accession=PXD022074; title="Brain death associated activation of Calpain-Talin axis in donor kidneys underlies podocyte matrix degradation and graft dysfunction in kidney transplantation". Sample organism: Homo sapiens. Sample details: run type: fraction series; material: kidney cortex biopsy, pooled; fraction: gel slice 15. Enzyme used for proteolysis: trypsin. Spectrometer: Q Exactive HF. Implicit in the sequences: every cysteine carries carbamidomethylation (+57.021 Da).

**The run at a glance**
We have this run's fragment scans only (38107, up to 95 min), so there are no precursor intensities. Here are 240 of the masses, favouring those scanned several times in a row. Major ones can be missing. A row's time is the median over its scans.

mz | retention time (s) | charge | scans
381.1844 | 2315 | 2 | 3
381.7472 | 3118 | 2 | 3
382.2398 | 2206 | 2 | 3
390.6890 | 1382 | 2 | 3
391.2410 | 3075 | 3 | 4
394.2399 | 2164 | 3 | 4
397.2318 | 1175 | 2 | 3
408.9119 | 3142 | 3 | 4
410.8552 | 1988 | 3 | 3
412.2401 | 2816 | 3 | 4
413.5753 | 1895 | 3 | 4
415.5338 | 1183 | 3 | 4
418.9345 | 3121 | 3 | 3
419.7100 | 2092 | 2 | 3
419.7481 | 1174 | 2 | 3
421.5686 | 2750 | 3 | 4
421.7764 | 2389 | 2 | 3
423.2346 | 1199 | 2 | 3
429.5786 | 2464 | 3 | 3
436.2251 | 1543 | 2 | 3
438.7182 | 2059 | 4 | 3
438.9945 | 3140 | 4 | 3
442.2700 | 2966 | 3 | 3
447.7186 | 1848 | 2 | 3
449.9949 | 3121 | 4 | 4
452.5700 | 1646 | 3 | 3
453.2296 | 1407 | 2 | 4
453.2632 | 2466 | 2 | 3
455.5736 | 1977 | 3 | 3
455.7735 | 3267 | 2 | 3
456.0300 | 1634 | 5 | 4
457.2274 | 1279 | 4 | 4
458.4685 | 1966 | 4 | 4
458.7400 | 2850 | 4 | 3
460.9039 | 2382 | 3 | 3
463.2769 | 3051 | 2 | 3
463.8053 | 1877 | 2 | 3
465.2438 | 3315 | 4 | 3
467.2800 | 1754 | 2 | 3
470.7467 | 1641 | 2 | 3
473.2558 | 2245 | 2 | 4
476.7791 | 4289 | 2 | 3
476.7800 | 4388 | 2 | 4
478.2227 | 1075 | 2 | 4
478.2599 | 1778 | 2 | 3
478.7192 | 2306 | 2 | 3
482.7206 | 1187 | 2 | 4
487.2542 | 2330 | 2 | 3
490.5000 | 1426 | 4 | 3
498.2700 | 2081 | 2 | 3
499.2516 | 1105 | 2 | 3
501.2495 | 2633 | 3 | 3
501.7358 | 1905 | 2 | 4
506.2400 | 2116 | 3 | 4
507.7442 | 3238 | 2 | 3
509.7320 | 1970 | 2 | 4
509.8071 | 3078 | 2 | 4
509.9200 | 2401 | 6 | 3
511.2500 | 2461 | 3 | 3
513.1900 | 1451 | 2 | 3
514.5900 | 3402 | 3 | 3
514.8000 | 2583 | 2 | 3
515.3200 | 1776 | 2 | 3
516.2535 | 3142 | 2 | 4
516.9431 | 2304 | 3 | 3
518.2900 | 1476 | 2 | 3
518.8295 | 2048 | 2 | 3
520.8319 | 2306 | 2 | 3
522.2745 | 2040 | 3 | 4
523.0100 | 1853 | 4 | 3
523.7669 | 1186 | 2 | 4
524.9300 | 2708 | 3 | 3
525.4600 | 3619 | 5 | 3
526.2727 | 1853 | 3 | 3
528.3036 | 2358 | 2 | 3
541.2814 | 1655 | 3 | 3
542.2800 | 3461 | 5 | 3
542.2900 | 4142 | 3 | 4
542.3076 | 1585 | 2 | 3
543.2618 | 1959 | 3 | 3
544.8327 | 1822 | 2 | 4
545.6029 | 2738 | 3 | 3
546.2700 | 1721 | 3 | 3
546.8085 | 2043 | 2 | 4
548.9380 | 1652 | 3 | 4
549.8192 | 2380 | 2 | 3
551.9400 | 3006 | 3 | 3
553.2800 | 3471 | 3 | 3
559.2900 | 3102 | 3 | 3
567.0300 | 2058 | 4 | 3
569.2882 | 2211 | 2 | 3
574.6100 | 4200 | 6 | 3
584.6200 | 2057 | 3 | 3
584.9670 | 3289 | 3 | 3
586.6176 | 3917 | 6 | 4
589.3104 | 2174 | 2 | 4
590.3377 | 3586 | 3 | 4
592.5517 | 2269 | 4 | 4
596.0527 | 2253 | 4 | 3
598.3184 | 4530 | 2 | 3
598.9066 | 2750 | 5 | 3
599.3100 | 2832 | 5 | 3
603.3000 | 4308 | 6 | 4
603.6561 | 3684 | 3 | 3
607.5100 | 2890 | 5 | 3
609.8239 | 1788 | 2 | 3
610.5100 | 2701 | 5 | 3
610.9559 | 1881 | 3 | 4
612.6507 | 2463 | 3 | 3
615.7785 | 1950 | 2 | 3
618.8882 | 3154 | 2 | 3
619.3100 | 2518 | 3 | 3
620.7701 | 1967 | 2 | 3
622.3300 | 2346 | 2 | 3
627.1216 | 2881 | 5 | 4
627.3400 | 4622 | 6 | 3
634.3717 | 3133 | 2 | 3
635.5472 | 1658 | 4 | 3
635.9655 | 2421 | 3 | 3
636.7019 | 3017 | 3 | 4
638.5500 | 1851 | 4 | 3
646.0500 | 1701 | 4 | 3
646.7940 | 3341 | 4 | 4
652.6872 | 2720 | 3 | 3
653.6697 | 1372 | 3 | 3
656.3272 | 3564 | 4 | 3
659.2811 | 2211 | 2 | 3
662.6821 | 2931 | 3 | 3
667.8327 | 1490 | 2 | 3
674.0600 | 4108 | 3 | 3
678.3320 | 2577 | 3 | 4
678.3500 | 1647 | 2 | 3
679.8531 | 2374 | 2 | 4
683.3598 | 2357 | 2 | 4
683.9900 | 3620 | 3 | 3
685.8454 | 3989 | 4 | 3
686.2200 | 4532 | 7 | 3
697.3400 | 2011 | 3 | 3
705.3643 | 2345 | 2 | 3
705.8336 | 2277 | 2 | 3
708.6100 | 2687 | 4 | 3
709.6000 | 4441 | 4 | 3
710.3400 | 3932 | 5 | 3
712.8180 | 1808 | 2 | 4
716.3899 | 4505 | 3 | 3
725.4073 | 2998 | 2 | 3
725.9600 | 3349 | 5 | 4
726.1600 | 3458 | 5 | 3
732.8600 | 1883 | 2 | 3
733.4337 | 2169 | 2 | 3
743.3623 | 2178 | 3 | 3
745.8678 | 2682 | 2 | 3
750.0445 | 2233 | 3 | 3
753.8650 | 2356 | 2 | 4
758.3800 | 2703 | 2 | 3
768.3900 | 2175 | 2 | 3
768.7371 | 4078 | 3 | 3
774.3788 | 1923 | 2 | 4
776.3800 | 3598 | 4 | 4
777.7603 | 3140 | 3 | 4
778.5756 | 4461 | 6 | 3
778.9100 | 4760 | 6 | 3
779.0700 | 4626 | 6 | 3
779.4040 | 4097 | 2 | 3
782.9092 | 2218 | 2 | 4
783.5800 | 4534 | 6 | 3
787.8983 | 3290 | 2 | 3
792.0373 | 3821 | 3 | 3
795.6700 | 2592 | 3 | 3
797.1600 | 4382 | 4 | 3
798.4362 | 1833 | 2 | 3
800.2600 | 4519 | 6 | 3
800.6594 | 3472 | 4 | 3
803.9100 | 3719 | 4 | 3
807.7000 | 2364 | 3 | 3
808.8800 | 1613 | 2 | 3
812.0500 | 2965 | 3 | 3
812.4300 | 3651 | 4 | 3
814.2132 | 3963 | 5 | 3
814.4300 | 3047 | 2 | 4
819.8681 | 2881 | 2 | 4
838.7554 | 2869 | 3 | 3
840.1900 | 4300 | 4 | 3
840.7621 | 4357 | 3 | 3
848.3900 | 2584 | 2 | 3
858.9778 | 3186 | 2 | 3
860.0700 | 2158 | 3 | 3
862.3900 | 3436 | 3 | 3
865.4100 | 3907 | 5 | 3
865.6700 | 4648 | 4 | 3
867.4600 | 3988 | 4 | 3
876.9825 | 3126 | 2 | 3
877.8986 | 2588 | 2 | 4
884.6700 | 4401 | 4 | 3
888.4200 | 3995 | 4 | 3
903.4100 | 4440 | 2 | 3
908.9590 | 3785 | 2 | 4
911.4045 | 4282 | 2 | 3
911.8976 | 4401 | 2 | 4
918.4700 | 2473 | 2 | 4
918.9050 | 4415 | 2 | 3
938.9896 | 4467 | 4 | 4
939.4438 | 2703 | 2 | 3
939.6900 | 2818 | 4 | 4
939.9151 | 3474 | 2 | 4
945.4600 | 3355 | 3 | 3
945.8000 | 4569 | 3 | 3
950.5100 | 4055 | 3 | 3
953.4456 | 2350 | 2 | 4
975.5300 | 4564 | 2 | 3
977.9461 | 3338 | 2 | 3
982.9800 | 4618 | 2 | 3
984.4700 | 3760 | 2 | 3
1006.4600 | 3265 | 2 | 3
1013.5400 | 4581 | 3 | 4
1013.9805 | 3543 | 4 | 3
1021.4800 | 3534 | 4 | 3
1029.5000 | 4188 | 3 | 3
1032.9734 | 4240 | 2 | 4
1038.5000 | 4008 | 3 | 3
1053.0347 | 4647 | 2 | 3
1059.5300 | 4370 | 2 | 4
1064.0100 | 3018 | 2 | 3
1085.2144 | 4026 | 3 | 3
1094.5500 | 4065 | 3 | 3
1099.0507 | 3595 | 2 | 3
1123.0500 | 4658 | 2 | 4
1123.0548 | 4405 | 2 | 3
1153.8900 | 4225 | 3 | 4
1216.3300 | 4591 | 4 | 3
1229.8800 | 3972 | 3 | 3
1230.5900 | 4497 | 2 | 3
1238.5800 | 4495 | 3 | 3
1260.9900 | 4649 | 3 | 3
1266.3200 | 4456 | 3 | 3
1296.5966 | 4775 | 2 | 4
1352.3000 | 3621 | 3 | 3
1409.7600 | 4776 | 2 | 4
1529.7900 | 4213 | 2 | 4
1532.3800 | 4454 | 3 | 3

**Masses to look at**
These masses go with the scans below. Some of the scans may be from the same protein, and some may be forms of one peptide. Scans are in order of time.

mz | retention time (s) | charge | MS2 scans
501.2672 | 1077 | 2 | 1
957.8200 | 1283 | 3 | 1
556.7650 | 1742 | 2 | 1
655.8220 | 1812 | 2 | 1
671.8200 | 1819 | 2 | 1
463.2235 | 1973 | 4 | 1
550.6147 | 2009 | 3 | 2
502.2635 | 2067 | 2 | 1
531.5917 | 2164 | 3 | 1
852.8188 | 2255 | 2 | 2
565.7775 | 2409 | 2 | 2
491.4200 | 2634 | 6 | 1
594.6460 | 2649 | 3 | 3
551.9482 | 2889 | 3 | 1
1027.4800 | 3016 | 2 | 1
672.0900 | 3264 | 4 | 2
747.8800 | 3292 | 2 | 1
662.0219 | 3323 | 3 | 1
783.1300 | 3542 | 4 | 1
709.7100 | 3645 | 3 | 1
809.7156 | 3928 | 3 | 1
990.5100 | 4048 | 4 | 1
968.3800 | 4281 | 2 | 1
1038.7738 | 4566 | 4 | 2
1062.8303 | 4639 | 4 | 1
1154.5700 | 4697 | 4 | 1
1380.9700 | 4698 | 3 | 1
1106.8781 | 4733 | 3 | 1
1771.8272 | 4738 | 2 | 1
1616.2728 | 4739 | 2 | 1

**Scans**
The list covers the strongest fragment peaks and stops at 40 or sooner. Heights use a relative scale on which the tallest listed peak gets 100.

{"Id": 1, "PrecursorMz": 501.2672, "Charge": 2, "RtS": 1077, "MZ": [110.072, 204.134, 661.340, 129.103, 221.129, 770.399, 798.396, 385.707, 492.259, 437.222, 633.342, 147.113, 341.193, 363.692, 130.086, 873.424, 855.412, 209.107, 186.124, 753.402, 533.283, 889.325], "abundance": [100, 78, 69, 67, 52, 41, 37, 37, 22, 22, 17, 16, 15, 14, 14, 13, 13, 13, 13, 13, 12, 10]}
ID: TFRQQHGK [99%]
Annotated peaks: 110.07 is imm H, 129.10 is y1-18, 130.09 is y1-17, 147.11 is y1, 186.12 is y2-18, 204.13 is y2, 221.13 is a2, 341.19 is y3, 492.26 is parent-18^2+, 533.28 is b4, 633.34 is a5, 661.34 is b5, 753.40 is y6, 770.40 is a6, 798.40 is b6, 855.41 is b7

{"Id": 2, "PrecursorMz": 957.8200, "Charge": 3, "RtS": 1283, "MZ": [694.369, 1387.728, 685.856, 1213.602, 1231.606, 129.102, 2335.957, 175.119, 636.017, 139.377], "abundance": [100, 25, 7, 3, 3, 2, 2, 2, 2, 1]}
ID: KEPEEAGQDTPSTLPM(+15.99)LAVPQIPSYR selected as M+1 [60%]
Annotated peaks: 175.12 is y1, 685.86 is y12-17^2+, 694.37 is y12^2+, 1387.73 is y12

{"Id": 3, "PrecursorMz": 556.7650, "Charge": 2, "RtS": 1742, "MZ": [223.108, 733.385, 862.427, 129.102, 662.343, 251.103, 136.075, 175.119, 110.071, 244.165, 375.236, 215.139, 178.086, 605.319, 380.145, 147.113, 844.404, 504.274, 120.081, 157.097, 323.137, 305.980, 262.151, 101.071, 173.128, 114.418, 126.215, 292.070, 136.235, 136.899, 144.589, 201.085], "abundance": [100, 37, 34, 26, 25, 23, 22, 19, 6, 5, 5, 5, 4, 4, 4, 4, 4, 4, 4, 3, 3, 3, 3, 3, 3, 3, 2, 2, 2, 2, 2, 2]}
ID: SYEAGTEISR [99%]
Annotated peaks: 136.08 is imm Y, 175.12 is y1, 201.09 is internal EA, 223.11 is a2, 251.10 is b2, 262.15 is y2, 375.24 is y3, 380.15 is b3, 504.27 is y4, 605.32 is y5, 662.34 is y6, 733.39 is y7, 844.40 is y8-18, 862.43 is y8

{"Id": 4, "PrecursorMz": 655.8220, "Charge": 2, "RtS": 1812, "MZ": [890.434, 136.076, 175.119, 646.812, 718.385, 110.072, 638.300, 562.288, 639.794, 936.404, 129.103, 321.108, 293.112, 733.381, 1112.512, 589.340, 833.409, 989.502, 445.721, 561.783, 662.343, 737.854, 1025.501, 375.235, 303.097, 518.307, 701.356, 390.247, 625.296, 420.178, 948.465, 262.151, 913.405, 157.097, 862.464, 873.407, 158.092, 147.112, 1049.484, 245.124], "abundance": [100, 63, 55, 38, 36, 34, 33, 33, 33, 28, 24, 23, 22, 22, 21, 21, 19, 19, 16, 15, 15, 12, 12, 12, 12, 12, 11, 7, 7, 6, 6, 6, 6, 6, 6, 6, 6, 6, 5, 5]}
Compared with scan 3, the neutral mass is about 198.11 Da heavier. Shared peaks include that scan's y1, y2, y3, y6 and y7.
ID: (+42.01)-RSYEAGTEISR [85%]
Annotated peaks: 136.08 is imm Y, 158.09 is y1-17, 175.12 is y1, 245.12 is y2-17, 262.15 is y2, 375.24 is y3, 646.81 is parent-18^2+, 662.34 is y6, 733.38 is y7, 936.40 is b8, 1025.50 is y9, 1049.48 is b9, 1112.51 is y10

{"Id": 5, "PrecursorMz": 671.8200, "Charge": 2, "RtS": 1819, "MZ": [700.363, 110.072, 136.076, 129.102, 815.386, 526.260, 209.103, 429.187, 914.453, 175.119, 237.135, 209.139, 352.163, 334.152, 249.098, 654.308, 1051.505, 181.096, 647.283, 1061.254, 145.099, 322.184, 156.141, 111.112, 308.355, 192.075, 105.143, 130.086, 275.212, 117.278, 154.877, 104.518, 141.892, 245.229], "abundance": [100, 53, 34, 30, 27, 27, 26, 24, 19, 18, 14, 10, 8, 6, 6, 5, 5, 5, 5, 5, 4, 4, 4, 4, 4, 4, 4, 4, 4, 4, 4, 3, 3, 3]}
ID: YQHVDPEEAVR [90%]
Annotated peaks: 110.07 is imm H, 136.08 is imm Y, 175.12 is y1, 209.14 is internal HV-28, 237.14 is internal HV, 352.16 is internal HVD, 429.19 is b3, 526.26 is y9^2+, 700.36 is y6, 815.39 is y7, 914.45 is y8, 1051.51 is y9

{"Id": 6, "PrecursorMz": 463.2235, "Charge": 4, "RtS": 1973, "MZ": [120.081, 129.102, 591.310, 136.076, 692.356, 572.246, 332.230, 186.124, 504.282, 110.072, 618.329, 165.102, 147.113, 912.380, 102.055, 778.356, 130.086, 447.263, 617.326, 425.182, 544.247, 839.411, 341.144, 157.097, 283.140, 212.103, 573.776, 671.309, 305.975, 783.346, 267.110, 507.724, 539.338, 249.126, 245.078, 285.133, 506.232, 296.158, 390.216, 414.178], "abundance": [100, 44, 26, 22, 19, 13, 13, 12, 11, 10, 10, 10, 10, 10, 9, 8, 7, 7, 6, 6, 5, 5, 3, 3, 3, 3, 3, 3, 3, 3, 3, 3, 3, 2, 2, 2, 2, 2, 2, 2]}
ID: VGTEHFPNEFTSGDGKK [99%]
Annotated peaks: 102.06 is imm E, 110.07 is imm H, 120.08 is imm F, 129.10 is a2, 130.09 is y1-17, 147.11 is y1, 157.10 is b2, 186.12 is internal GK, 212.10 is internal PN, 249.13 is internal FT, 267.11 is internal EH, 285.13 is internal HF, 296.16 is y6^2+, 332.23 is y3, 341.14 is internal PNE, 414.18 is internal EHF, 425.18 is internal GTEH, 447.26 is y4, 504.28 is y5, 506.23 is b9^2+, 591.31 is y6, 671.31 is b6, 692.36 is y7

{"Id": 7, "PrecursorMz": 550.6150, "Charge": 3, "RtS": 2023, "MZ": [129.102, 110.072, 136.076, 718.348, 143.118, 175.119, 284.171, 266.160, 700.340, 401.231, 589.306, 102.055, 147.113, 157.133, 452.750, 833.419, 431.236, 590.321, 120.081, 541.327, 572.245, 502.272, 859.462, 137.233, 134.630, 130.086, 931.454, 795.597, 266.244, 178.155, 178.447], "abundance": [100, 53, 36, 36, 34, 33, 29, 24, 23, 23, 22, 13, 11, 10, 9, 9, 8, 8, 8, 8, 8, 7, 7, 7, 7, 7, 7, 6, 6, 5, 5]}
ID: GLKYQEGGVESAFHK [99%]
Annotated peaks: 102.06 is imm E, 110.07 is imm H, 120.08 is imm F, 129.10 is y1-18, 130.09 is y1-17, 136.08 is imm Y, 143.12 is a2, 147.11 is y1, 266.16 is y2-18, 284.17 is y2, 431.24 is y3, 502.27 is y4, 589.31 is y5, 590.32 is b5, 700.34 is y6-18, 718.35 is y6, 833.42 is b8, 931.45 is y9

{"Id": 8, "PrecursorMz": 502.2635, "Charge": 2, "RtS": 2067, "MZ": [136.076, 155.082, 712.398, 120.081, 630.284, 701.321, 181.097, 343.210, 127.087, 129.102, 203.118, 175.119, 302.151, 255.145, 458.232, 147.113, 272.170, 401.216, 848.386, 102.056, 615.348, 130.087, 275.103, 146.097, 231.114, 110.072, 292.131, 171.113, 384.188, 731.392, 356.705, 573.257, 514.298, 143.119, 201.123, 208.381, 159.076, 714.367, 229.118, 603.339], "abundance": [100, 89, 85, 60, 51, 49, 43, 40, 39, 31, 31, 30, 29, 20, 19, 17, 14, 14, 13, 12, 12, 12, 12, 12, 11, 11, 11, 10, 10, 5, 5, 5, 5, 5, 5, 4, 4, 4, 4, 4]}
ID: YQPTLPER [90%]
Annotated peaks: 102.06 is imm E, 136.08 is imm Y, 175.12 is y1, 275.10 is b2-17, 292.13 is b2, 356.71 is y6^2+, 384.19 is y3-17, 401.22 is y3, 514.30 is y4, 615.35 is y5, 712.40 is y6

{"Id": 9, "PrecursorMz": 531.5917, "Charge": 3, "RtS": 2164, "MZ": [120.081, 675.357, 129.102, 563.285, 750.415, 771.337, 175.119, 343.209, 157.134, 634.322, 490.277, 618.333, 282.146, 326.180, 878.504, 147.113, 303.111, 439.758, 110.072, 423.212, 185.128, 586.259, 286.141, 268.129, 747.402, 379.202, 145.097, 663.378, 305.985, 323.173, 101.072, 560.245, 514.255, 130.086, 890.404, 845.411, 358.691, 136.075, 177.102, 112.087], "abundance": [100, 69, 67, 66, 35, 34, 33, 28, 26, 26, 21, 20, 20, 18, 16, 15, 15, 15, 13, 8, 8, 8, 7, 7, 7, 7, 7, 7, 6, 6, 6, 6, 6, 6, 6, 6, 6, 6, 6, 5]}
ID: GGARDEQGFGGAFPAR [90%]
Annotated peaks: 101.07 is imm Q, 112.09 is imm R-17, 120.08 is imm F, 175.12 is y1, 326.18 is y3-17, 343.21 is y3, 490.28 is y4, 586.26 is b6, 618.33 is y6, 675.36 is y7, 771.34 is b8

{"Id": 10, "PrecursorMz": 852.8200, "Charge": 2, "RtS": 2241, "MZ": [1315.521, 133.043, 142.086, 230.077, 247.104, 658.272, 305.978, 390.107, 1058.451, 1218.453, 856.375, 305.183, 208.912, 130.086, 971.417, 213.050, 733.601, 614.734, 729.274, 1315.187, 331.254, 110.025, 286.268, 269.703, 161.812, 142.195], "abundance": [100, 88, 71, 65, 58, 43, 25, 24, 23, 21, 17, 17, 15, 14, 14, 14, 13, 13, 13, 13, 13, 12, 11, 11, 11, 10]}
ID: DNCPCSDCYLDSAK [99%]
Annotated peaks: 130.09 is y1-17, 133.04 is imm C(cam), 213.05 is b2-17, 230.08 is b2, 305.18 is y3, 390.11 is b3, 658.27 is y11^2+, 729.27 is y12-18^2+, 856.38 is y7, 971.42 is y8, 1058.45 is y9, 1218.45 is y10, 1315.52 is y11

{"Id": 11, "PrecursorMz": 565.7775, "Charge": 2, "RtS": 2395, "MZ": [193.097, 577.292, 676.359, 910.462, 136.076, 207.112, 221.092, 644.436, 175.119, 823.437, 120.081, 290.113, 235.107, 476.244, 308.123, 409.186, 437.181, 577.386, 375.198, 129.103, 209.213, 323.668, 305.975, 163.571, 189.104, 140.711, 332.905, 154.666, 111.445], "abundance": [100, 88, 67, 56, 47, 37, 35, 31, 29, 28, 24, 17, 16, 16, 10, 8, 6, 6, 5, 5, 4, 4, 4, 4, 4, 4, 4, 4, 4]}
ID: GYSFVTTAER [99%]
Annotated peaks: 120.08 is imm F, 136.08 is imm Y, 175.12 is y1, 193.10 is a2, 207.11 is internal SF-28, 221.09 is b2, 235.11 is internal SF, 290.11 is b3-18, 308.12 is b3, 375.20 is y3, 437.18 is b4-18, 476.24 is y4, 577.29 is y5, 676.36 is y6, 823.44 is y7, 910.46 is y8

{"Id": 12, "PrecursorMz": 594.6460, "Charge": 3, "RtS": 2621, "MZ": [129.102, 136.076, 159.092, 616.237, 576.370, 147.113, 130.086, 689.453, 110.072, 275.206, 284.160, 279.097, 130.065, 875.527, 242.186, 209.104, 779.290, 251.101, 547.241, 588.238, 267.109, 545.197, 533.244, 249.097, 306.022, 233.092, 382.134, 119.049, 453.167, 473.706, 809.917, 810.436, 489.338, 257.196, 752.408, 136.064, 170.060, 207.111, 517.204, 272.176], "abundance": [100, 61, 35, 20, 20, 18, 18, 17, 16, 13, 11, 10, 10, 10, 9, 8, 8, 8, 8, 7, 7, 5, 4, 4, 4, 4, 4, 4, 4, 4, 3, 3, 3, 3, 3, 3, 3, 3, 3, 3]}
ID: YDEHAYKWLSTLKK [99%]
Annotated peaks: 110.07 is imm H, 129.10 is y1-18, 130.09 is y1-17, 136.08 is imm Y, 147.11 is y1, 159.09 is imm W, 209.10 is internal HA, 242.19 is internal LK, 249.10 is internal EH-18, 251.10 is a2, 257.20 is y2-18, 267.11 is internal EH, 275.21 is y2, 279.10 is b2, 382.13 is internal DEH, 489.34 is y4, 517.20 is a4, 545.20 is b4, 547.24 is b8^2+, 576.37 is y5, 588.24 is a5, 616.24 is b5, 689.45 is y6, 752.41 is y12^2+, 779.29 is b6, 809.92 is y13^2+, 875.53 is y7

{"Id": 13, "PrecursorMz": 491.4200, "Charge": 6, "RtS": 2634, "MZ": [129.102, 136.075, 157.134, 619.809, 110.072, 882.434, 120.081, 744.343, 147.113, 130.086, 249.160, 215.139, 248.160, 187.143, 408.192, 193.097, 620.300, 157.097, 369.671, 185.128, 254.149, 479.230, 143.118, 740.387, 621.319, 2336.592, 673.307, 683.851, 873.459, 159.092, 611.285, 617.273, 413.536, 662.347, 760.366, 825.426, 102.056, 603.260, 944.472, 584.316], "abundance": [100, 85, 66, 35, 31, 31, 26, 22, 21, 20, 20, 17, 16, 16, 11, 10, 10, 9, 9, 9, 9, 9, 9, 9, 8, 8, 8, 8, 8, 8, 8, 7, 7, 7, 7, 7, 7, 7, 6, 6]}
ID: VGNIIDTMITDAFLKADDYIEITGAGGK selected as M+2 [25%]; alternatively VGN(+0.98)IIDTMITDAFLKADDYIEITGAGGK selected as M+1 [15%]; alternatively FSNGFIQFLGEPYRLM(+15.99)TASGTHGRIK [10%]
Annotated peaks, assuming the first: 102.06 is imm E, 120.08 is imm F, 129.10 is a2, 130.09 is y1-17, 136.08 is imm Y, 147.11 is y1, 157.10 is b2, 187.14 is internal IT-28, 215.14 is internal IT, 611.29 is y12-17^2+, 619.81 is y12^2+

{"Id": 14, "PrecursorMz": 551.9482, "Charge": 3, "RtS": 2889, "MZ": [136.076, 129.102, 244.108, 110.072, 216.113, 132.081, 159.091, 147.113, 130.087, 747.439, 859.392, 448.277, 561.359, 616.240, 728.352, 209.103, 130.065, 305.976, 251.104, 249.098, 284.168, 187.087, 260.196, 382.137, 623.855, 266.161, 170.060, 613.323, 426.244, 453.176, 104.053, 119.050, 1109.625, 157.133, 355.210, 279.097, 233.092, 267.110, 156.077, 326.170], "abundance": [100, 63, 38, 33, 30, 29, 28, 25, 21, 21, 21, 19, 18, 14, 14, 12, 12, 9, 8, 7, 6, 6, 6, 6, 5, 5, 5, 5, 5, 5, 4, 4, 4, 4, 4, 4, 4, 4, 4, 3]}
Against scan 12, this peptide measures about 128.09 Da lighter. Recurring here: that scan's b2, b5 and y1. Shifted by that mass: that scan's y5 to 448.28 (y4 here), y6 to 561.36 (y5 here), y7 to 747.44 (y6 here).
ID: YDEHAYKWLSTLK [99%]
Annotated peaks: 110.07 is imm H, 129.10 is y1-18, 130.09 is y1-17, 136.08 is imm Y, 147.11 is y1, 159.09 is imm W, 209.10 is internal HA, 249.10 is internal EH-18, 251.10 is a2, 260.20 is y2, 267.11 is internal EH, 279.10 is b2, 382.14 is internal DEH, 448.28 is y4, 453.18 is internal DEHA, 561.36 is y5, 616.24 is b5, 623.86 is y10^2+, 747.44 is y6, 1109.63 is y9

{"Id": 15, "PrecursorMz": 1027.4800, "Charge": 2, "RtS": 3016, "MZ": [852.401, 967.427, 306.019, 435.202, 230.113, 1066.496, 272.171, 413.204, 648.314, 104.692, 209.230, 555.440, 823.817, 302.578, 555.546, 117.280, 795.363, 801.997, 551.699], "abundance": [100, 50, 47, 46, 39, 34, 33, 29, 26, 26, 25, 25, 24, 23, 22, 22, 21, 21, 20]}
ID: QTVTGGDSEIVDGFNVCQK [90%]
Annotated peaks: 230.11 is b2, 413.20 is b4-17, 435.20 is y3, 648.31 is y5, 852.40 is y7, 967.43 is y8, 1066.50 is y9

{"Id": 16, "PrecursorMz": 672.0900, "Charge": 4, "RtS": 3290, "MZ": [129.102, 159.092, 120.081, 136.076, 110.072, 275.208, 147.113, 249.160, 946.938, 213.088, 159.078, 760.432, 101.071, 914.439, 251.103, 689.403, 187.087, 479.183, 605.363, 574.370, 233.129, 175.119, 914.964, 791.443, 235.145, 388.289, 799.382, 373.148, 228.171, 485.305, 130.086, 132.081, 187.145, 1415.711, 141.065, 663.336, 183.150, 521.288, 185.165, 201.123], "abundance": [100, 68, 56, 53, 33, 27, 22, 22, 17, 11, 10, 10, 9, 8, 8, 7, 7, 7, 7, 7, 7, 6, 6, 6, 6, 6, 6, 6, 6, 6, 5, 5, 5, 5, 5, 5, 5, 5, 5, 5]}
ID: KVYITWPDEHYSEFQADWLKK selected as M+2 [90%]
Annotated peaks: 101.07 is imm Q, 110.07 is imm H, 120.08 is imm F, 129.10 is y1-18, 130.09 is y1-17, 136.08 is imm Y, 147.11 is y1, 159.09 is imm W, 213.09 is internal PD, 228.17 is b2, 251.10 is internal YS, 275.21 is y2, 373.15 is internal ADW, 388.29 is y3, 574.37 is y4, 605.36 is b5, 689.40 is y5, 760.43 is y6, 791.44 is b6, 946.94 is y15^2+

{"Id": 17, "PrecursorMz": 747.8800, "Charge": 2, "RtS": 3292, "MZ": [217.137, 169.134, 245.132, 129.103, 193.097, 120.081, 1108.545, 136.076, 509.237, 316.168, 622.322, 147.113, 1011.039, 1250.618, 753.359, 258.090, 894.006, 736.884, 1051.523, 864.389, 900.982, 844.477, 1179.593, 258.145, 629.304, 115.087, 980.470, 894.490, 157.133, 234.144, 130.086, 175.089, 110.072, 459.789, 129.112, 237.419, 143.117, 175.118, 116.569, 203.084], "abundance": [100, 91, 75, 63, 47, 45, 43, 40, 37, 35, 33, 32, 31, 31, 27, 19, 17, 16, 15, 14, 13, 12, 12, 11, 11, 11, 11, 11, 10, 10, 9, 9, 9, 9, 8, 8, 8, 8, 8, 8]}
ID: IMAAGGLQMIGSMSK [99%]
Annotated peaks: 129.10 is y1-18, 130.09 is y1-17, 147.11 is y1, 175.09 is internal MA-28, 203.08 is internal MA, 217.14 is a2, 234.14 is y2, 245.13 is b2, 258.15 is internal IGS, 316.17 is b3, 509.24 is y5, 622.32 is y6, 753.36 is y7, 864.39 is y8-17, 1051.52 is y10, 1108.55 is y11, 1179.59 is y12, 1250.62 is y13

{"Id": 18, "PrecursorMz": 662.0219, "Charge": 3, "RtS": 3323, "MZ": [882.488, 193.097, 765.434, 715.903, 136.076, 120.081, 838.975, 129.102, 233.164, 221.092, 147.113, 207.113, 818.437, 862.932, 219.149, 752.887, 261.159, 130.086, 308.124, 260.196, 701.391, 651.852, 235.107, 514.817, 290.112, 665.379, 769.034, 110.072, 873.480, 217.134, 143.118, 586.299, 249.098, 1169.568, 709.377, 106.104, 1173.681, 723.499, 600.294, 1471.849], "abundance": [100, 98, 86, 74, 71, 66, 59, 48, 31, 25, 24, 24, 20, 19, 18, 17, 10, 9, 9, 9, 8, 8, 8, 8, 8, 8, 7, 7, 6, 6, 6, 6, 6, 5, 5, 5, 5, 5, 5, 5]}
ID: GYSFVTTAEREIVRDIK [99%]
Annotated peaks: 120.08 is imm F, 129.10 is y1-18, 130.09 is y1-17, 136.08 is imm Y, 147.11 is y1, 193.10 is a2, 207.11 is internal SF-28, 221.09 is b2, 235.11 is internal SF, 260.20 is y2, 290.11 is b3-18, 308.12 is b3, 514.82 is y8^2+, 665.38 is y11^2+, 715.90 is y12^2+, 765.43 is y13^2+, 838.98 is y14^2+, 862.93 is b15^2+, 873.48 is y15-18^2+, 882.49 is y15^2+

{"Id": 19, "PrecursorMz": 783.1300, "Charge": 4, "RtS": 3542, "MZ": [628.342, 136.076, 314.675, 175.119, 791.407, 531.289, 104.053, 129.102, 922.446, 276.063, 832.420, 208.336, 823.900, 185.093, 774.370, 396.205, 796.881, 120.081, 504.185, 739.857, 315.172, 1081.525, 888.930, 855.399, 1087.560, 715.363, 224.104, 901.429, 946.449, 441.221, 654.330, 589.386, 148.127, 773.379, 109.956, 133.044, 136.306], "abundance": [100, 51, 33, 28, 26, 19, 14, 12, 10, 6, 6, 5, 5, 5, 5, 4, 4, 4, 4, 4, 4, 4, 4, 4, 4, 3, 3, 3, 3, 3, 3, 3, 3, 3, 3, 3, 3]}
ID: CDIDIRKDLYAN(+0.98)NVLSGGTTMYPGIADR [60%]; alternatively CDIDIRKDLYANN(+0.98)VLSGGTTMYPGIADR [15%]
Same sequence; the site is what is uncertain.
Annotated peaks, assuming the first: 104.05 is imm M, 133.04 is a1, 136.08 is imm Y, 175.12 is y1, 276.06 is b2, 314.68 is y6^2+, 396.21 is y7^2+, 504.19 is b4, 531.29 is y5, 628.34 is y6, 739.86 is b12^2+, 774.37 is y7-17, 791.41 is y7, 796.88 is b13^2+, 922.45 is y8, 946.45 is b16^2+

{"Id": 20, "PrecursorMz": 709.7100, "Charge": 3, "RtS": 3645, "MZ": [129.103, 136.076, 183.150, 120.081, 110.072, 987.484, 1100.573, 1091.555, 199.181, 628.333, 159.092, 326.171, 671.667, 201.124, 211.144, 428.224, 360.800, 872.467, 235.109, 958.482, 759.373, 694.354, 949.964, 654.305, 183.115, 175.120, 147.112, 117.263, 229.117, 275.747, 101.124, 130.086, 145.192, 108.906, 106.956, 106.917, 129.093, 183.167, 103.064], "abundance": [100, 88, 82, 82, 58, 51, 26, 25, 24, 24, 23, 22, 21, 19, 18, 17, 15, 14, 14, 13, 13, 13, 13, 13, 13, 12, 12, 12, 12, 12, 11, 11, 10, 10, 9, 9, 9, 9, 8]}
ID: IPLDVNDMKIDLMSISGHK selected as M+1 [90%]
Annotated peaks: 110.07 is imm H, 129.10 is y1-18, 130.09 is y1-17, 147.11 is y1, 183.15 is a2, 211.14 is b2, 326.17 is internal PLD, 428.22 is y4, 628.33 is y6, 654.31 is internal PLDVND, 759.37 is y7, 872.47 is y8, 949.96 is y17-17^2+, 958.48 is y17^2+, 987.48 is y9, 1100.57 is y10

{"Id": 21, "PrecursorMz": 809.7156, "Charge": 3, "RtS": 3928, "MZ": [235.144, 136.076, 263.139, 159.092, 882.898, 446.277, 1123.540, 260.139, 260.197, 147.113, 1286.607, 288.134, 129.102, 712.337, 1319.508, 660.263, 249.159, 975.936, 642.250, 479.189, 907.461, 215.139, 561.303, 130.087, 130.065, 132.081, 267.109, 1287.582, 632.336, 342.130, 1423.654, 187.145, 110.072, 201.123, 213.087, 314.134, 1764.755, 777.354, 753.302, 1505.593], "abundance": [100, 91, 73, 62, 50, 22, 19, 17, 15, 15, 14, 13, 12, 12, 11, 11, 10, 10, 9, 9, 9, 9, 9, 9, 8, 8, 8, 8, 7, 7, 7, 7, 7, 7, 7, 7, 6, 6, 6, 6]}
ID: VYITWPDEHYSEFQADWLK [99%]
Annotated peaks: 110.07 is imm H, 129.10 is y1-18, 130.09 is y1-17, 136.08 is imm Y, 147.11 is y1, 159.09 is imm W, 187.15 is internal IT-28, 213.09 is internal PD, 215.14 is internal IT, 235.14 is a2, 260.14 is internal TW-28, 260.20 is y2, 263.14 is b2, 267.11 is internal EH, 288.13 is internal TW, 342.13 is internal PDE, 446.28 is y3, 479.19 is internal PDEH, 561.30 is y4, 632.34 is y5, 642.25 is internal PDEHY, 712.34 is y11^2+, 882.90 is y14^2+, 907.46 is y7, 975.94 is y15^2+, 1123.54 is y9, 1286.61 is y10, 1423.65 is y11

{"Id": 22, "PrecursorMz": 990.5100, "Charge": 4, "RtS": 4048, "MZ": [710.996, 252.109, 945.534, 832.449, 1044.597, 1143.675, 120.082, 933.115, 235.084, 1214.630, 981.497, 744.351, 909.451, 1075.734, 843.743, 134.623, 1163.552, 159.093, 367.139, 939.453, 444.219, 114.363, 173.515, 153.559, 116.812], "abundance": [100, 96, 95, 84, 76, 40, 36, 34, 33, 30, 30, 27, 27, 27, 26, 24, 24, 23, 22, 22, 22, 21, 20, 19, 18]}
ID: NHDMVVVSPILERDSEHGDVLWNTAVVISNSGAVLGK selected as M+1 [50%]; alternatively NHDMVVVSPILERDSEHGDVLWN(+0.98)TAVVISNSGAVLGK [10%]
A deamidated peptide is hard to tell from a heavier isotope of the unmodified one.
Annotated peaks, assuming the first: 159.09 is imm W, 235.08 is b2-17, 252.11 is b2, 367.14 is b3, 711.00 is b19^3+, 832.45 is y9, 843.74 is b22^3+, 945.53 is y10, 1044.60 is y11, 1143.68 is y12, 1163.55 is b21-17^2+

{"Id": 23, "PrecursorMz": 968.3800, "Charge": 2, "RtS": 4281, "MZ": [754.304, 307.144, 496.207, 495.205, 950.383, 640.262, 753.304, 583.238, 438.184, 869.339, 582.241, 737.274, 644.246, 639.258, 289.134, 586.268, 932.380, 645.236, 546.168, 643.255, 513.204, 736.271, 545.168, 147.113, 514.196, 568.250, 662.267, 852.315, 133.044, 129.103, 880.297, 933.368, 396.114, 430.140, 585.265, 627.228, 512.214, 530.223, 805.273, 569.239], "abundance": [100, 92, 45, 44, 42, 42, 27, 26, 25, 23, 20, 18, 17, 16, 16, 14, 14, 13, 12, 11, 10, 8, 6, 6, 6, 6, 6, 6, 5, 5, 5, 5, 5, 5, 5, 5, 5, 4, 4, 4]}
ID: none found

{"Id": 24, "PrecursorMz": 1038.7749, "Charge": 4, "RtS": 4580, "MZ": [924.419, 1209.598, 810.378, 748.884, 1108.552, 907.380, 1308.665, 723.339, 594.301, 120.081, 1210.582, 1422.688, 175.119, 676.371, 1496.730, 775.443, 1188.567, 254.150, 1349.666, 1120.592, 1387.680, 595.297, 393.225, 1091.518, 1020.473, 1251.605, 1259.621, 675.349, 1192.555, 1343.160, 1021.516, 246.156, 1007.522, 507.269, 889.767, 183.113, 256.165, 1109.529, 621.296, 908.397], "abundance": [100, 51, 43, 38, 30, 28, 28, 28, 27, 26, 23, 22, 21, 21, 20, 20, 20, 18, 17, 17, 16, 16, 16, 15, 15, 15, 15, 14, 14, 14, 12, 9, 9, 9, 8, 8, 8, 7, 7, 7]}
ID: AALPSHVVTMLDNFPTNLHPMSQLSAAVTALNSESNFAR [90%]
Annotated peaks: 120.08 is imm F, 175.12 is y1, 246.16 is y2, 256.17 is b3, 393.23 is y3, 507.27 is y4, 594.30 is y5, 675.35 is b13^2+, 676.37 is b7, 723.34 is y6, 748.88 is b14^2+, 775.44 is b8, 810.38 is y7, 907.38 is y8-17, 924.42 is y8, 1007.52 is b10, 1020.47 is y9-17, 1021.52 is b19-17^2+, 1091.52 is y10-17, 1108.55 is y10, 1192.56 is y11-17, 1209.60 is y11, 1251.61 is b23^2+, 1308.67 is y12, 1343.16 is b25-17^2+, 1349.67 is b13, 1422.69 is b27^2+, 1496.73 is b14

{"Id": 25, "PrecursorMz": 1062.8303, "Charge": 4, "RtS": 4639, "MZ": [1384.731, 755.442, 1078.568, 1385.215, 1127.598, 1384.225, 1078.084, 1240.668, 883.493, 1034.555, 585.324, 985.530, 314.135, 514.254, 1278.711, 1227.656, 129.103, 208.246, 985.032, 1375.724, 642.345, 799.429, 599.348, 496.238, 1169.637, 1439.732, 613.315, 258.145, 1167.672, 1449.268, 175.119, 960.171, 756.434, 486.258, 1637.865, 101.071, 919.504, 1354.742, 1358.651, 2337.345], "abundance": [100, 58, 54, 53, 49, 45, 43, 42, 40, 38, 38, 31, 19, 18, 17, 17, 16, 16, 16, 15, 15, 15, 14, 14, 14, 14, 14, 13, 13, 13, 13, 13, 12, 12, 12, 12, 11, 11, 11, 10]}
ID: SGIIDLKELEAAIQPDTSLVSVMTVNNEIGVKQPIAEIGR [90%]
Annotated peaks: 101.07 is imm Q, 175.12 is y1, 258.15 is b3, 314.14 is internal PDT, 486.26 is b5, 585.32 is b11^2+, 599.35 is b6, 613.32 is internal PDTSLV, 755.44 is y7, 883.49 is y8, 919.50 is y17^2+, 985.03 is y18^2+, 985.53 is y18^2+ 13C, 1034.56 is y19^2+, 1078.08 is y20^2+, 1127.60 is y21^2+, 1167.67 is y11, 1169.64 is b11, 1227.66 is y23^2+, 1240.67 is b12, 1375.72 is y26-17^2+, 1384.23 is y26^2+, 1384.73 is y26^2+ 13C, 1439.73 is y27-17^2+, 1637.87 is y15

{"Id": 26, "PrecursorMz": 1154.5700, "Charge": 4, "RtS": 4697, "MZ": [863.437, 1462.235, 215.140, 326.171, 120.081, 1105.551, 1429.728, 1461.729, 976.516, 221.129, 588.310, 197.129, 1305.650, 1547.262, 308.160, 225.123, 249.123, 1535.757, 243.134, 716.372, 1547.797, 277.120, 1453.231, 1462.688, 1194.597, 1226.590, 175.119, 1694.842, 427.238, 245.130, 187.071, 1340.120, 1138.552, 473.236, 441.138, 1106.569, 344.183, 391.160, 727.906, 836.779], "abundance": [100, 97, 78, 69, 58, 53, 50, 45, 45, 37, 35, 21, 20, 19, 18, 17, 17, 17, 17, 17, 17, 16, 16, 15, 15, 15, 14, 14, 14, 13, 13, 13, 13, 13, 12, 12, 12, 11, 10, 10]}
ID: EITFENGEELTEEGLPFLILFHM(+15.99)KEDTESLEIFQNEVAR selected as M+2 [55%]; alternatively EITFEN(+0.98)GEELTEEGLPFLILFHM(+15.99)KEDTESLEIFQNEVAR selected as M+1 [35%]
A deamidated peptide is hard to tell from a heavier isotope of the unmodified one.
Annotated peaks, assuming the first: 120.08 is imm F, 175.12 is y1, 187.07 is internal GE, 215.14 is a2, 221.13 is internal TF-28, 225.12 is b2-18, 243.13 is b2, 245.13 is internal PF, 249.12 is internal TF, 277.12 is internal FE, 326.17 is b3-18, 344.18 is b3, 391.16 is internal FEN, 473.24 is b4-18, 588.31 is y5, 716.37 is y6, 863.44 is y7, 976.52 is y8, 1105.55 is y9, 1194.60 is y20-64^2+, 1226.59 is y20^2+, 1453.23 is y24-17^2+, 1461.73 is y24^2+, 1462.24 is y24^2+ 13C, 1535.76 is y13

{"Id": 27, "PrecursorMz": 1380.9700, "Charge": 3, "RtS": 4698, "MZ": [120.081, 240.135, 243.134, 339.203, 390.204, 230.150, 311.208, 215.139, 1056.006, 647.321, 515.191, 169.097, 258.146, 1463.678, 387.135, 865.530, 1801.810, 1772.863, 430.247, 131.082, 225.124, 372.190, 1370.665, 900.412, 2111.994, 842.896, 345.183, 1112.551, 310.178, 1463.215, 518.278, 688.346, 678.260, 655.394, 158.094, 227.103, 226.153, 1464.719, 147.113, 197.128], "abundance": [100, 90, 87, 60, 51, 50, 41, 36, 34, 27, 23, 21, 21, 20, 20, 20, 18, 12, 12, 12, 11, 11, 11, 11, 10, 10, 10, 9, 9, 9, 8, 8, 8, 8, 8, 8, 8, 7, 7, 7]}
ID: ELFFPECQYWGSELQ(+0.98)LPTLDFEDVLRYDEHAYK selected as M+2 [75%]; alternatively ELFFPECQ(+0.98)YWGSELQLPTLDFEDVLRYDEHAYK selected as M+2 [10%]
Annotated peaks, assuming the first: 120.08 is imm F, 147.11 is y1, 215.14 is a2, 225.12 is b2-18, 227.10 is internal PE, 243.13 is b2, 310.18 is y2, 372.19 is b3-18, 387.14 is internal PEC, 390.20 is b3, 515.19 is internal PECQ, 518.28 is y4, 647.32 is y5, 678.26 is internal PECQY, 842.90 is y13^2+, 900.41 is y14^2+, 1056.01 is y17^2+, 1112.55 is y18^2+, 1463.22 is y24^2+, 1801.81 is y29^2+

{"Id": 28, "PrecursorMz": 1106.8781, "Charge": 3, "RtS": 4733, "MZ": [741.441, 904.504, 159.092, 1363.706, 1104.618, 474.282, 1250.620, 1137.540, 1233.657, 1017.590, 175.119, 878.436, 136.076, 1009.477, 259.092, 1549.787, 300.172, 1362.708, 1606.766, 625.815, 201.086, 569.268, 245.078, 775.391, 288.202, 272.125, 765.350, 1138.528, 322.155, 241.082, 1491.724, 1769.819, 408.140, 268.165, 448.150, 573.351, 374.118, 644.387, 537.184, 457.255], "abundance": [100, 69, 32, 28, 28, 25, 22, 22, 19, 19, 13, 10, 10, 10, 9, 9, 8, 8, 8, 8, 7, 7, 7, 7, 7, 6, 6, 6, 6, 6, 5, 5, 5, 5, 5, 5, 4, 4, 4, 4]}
ID: AEALDGAHLMQILWYDEEESLYPAVWLR [99%]
Annotated peaks: 136.08 is imm Y, 159.09 is imm W, 175.12 is y1, 201.09 is b2, 241.08 is internal EE-18, 245.08 is internal DE, 259.09 is internal EE, 268.17 is internal PAV, 272.13 is b3, 288.20 is y2, 300.17 is internal LW, 374.12 is internal DEE, 408.14 is internal YDE, 457.26 is y3-17, 474.28 is y3, 537.18 is internal YDEE, 569.27 is b11^2+, 573.35 is y4, 625.82 is b12^2+, 644.39 is y5, 741.44 is y6, 765.35 is b8, 775.39 is b14^2+, 878.44 is b9, 904.50 is y7, 1009.48 is b10, 1017.59 is y8, 1104.62 is y9, 1137.54 is b11, 1233.66 is y10, 1250.62 is b12, 1362.71 is y11, 1363.71 is b13, 1549.79 is b14, 1606.77 is y13, 1769.82 is y14

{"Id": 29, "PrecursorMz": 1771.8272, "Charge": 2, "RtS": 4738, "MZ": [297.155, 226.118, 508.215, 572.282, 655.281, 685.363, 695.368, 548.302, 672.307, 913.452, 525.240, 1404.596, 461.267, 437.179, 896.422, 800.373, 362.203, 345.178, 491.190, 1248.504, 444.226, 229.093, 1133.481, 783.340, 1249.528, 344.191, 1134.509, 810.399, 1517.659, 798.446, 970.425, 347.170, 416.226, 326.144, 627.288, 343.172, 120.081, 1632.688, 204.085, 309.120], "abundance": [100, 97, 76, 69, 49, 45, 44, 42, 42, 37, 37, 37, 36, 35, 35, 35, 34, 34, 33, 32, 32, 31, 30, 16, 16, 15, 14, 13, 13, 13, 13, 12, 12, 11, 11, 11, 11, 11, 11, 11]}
ID: NNPQAFQILSSTFVDFTDIGVDYCDFSVQSK [99%]
Annotated peaks: 120.08 is imm F, 226.12 is internal PQ, 229.09 is b2, 297.16 is internal PQA, 309.12 is b3-17, 326.14 is b3, 344.19 is y3-18, 345.18 is y3-17, 347.17 is internal QAF, 362.20 is y3, 437.18 is b4-17, 444.23 is internal PQAF, 461.27 is y4, 508.22 is b5-17, 525.24 is b5, 548.30 is y5, 572.28 is internal PQAFQ, 655.28 is b6-17, 672.31 is b6, 685.36 is internal PQAFQI, 695.37 is y6, 783.34 is b7-17, 800.37 is b7, 810.40 is y7, 896.42 is b8-17, 913.45 is b8, 970.43 is y8, 1133.48 is y9, 1248.50 is y10, 1404.60 is y12

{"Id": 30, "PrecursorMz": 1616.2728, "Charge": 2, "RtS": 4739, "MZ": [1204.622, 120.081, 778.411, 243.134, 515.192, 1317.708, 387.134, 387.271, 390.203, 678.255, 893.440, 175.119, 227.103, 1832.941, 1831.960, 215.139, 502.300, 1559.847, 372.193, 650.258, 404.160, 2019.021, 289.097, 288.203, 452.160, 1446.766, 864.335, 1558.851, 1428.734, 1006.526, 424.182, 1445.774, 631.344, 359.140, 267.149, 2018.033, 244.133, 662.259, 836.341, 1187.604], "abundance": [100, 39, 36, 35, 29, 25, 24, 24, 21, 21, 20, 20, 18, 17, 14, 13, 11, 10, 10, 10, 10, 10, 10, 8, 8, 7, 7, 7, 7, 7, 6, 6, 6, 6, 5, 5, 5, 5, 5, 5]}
ID: ELFFPECQYWGSELQLPTLDFEDVLR [99%]
Annotated peaks: 120.08 is imm F, 175.12 is y1, 215.14 is a2, 227.10 is internal PE, 243.13 is b2, 288.20 is y2, 289.10 is internal CQ, 372.19 is b3-18, 387.13 is internal PEC, 387.27 is y3, 390.20 is b3, 452.16 is internal CQY, 502.30 is y4, 515.19 is internal PECQ, 631.34 is y5, 678.26 is internal PECQY, 778.41 is y6, 864.34 is internal PECQYW, 893.44 is y7, 1006.53 is y8, 1187.60 is y10-17, 1204.62 is y10, 1317.71 is y11, 1428.73 is y12-17, 1445.77 is y12, 1446.77 is y12 13C, 1558.85 is y13, 1559.85 is y13 13C, 1831.96 is y16, 2018.03 is y17, 2019.02 is y17 13C

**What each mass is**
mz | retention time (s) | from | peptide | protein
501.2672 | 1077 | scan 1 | TFRQQHGK | CS
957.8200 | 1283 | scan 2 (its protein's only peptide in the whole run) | KEPEEAGQDTPSTLPM(+15.99)LAVPQIPSYR selected as M+1 (uncertain) | BRPF3, if the peptide is right (rests on one peptide)
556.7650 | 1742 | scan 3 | SYEAGTEISR | BBOX1
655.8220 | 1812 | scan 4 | (+42.01)-RSYEAGTEISR | BBOX1
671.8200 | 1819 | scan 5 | YQHVDPEEAVR | NAPEPLD
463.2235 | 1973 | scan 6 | VGTEHFPNEFTSGDGKK | UPB1
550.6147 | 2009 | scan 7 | GLKYQEGGVESAFHK | CAPG
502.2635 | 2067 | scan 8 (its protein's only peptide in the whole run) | YQPTLPER | C1GALT1 (rests on one peptide)
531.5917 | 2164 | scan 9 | GGARDEQGFGGAFPAR | SLC25A46
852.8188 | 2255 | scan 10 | DNCPCSDCYLDSAK | BBOX1
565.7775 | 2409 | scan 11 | GYSFVTTAER | ACTA2 (or a close relative)
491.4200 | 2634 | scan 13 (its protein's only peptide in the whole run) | VGNIIDTMITDAFLKADDYIEITGAGGK selected as M+2 (only a guess) | SAMHD1, if the peptide is right (rests on one peptide)
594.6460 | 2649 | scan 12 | YDEHAYKWLSTLKK | BBOX1
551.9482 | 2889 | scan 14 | YDEHAYKWLSTLK | BBOX1
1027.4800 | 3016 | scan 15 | QTVTGGDSEIVDGFNVCQK | BBOX1
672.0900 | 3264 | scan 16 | KVYITWPDEHYSEFQADWLKK selected as M+2 | BBOX1
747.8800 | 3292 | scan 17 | IMAAGGLQMIGSMSK | AGXT
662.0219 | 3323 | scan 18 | GYSFVTTAEREIVRDIK | ACTA2 (or a close relative)
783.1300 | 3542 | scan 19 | CDIDIRKDLYAN(+0.98)NVLSGGTTMYPGIADR (uncertain) | ACTA2 (or a close relative), if the peptide is right
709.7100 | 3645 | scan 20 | IPLDVNDMKIDLMSISGHK selected as M+1 | NFS1
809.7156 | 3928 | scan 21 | VYITWPDEHYSEFQADWLK | BBOX1
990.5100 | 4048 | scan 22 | NHDMVVVSPILERDSEHGDVLWNTAVVISNSGAVLGK selected as M+1 (uncertain) | UPB1, if the peptide is right
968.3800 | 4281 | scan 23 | not assigned | -
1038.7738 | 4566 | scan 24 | AALPSHVVTMLDNFPTNLHPMSQLSAAVTALNSESNFAR | CS
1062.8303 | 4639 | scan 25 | SGIIDLKELEAAIQPDTSLVSVMTVNNEIGVKQPIAEIGR | NFS1
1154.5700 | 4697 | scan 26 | EITFENGEELTEEGLPFLILFHM(+15.99)KEDTESLEIFQNEVAR selected as M+2 (uncertain) | ERP44
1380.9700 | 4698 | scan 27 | ELFFPECQYWGSELQ(+0.98)LPTLDFEDVLRYDEHAYK selected as M+2 (uncertain) | BBOX1
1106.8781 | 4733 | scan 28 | AEALDGAHLMQILWYDEEESLYPAVWLR | BBOX1
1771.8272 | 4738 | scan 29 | NNPQAFQILSSTFVDFTDIGVDYCDFSVQSK | BBOX1
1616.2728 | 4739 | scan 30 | ELFFPECQYWGSELQLPTLDFEDVLR | BBOX1

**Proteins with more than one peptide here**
- Scans 1 and 24: 2 peptides of Citrate synthase, mitochondrial (CS, O75390). These scans cover residues 50-57 and 145-183 of its 466 residues.
- Scans 3, 4, 10, 12, 14, 15, 16, 21, 27, 28, 29 and 30: 12 peptides of Gamma-butyrobetaine dioxygenase (BBOX1, O75936). These scans cover residues 8-49, 73-93, 107-146, 222-240, 244-274 and 350-360 of its 387 residues.
- Scans 11 and 18: 2 peptides of Actin, aortic smooth muscle (ACTA2, P62736). These scans cover residues 199-215 of its 377 residues. Each could also come from a close relative. Scan 19 may belong here too.
- Scans 20 and 25: 2 peptides of Cysteine desulfurase (NFS1, Q9Y697). These scans cover residues 181-220 and 240-258 of its 457 residues.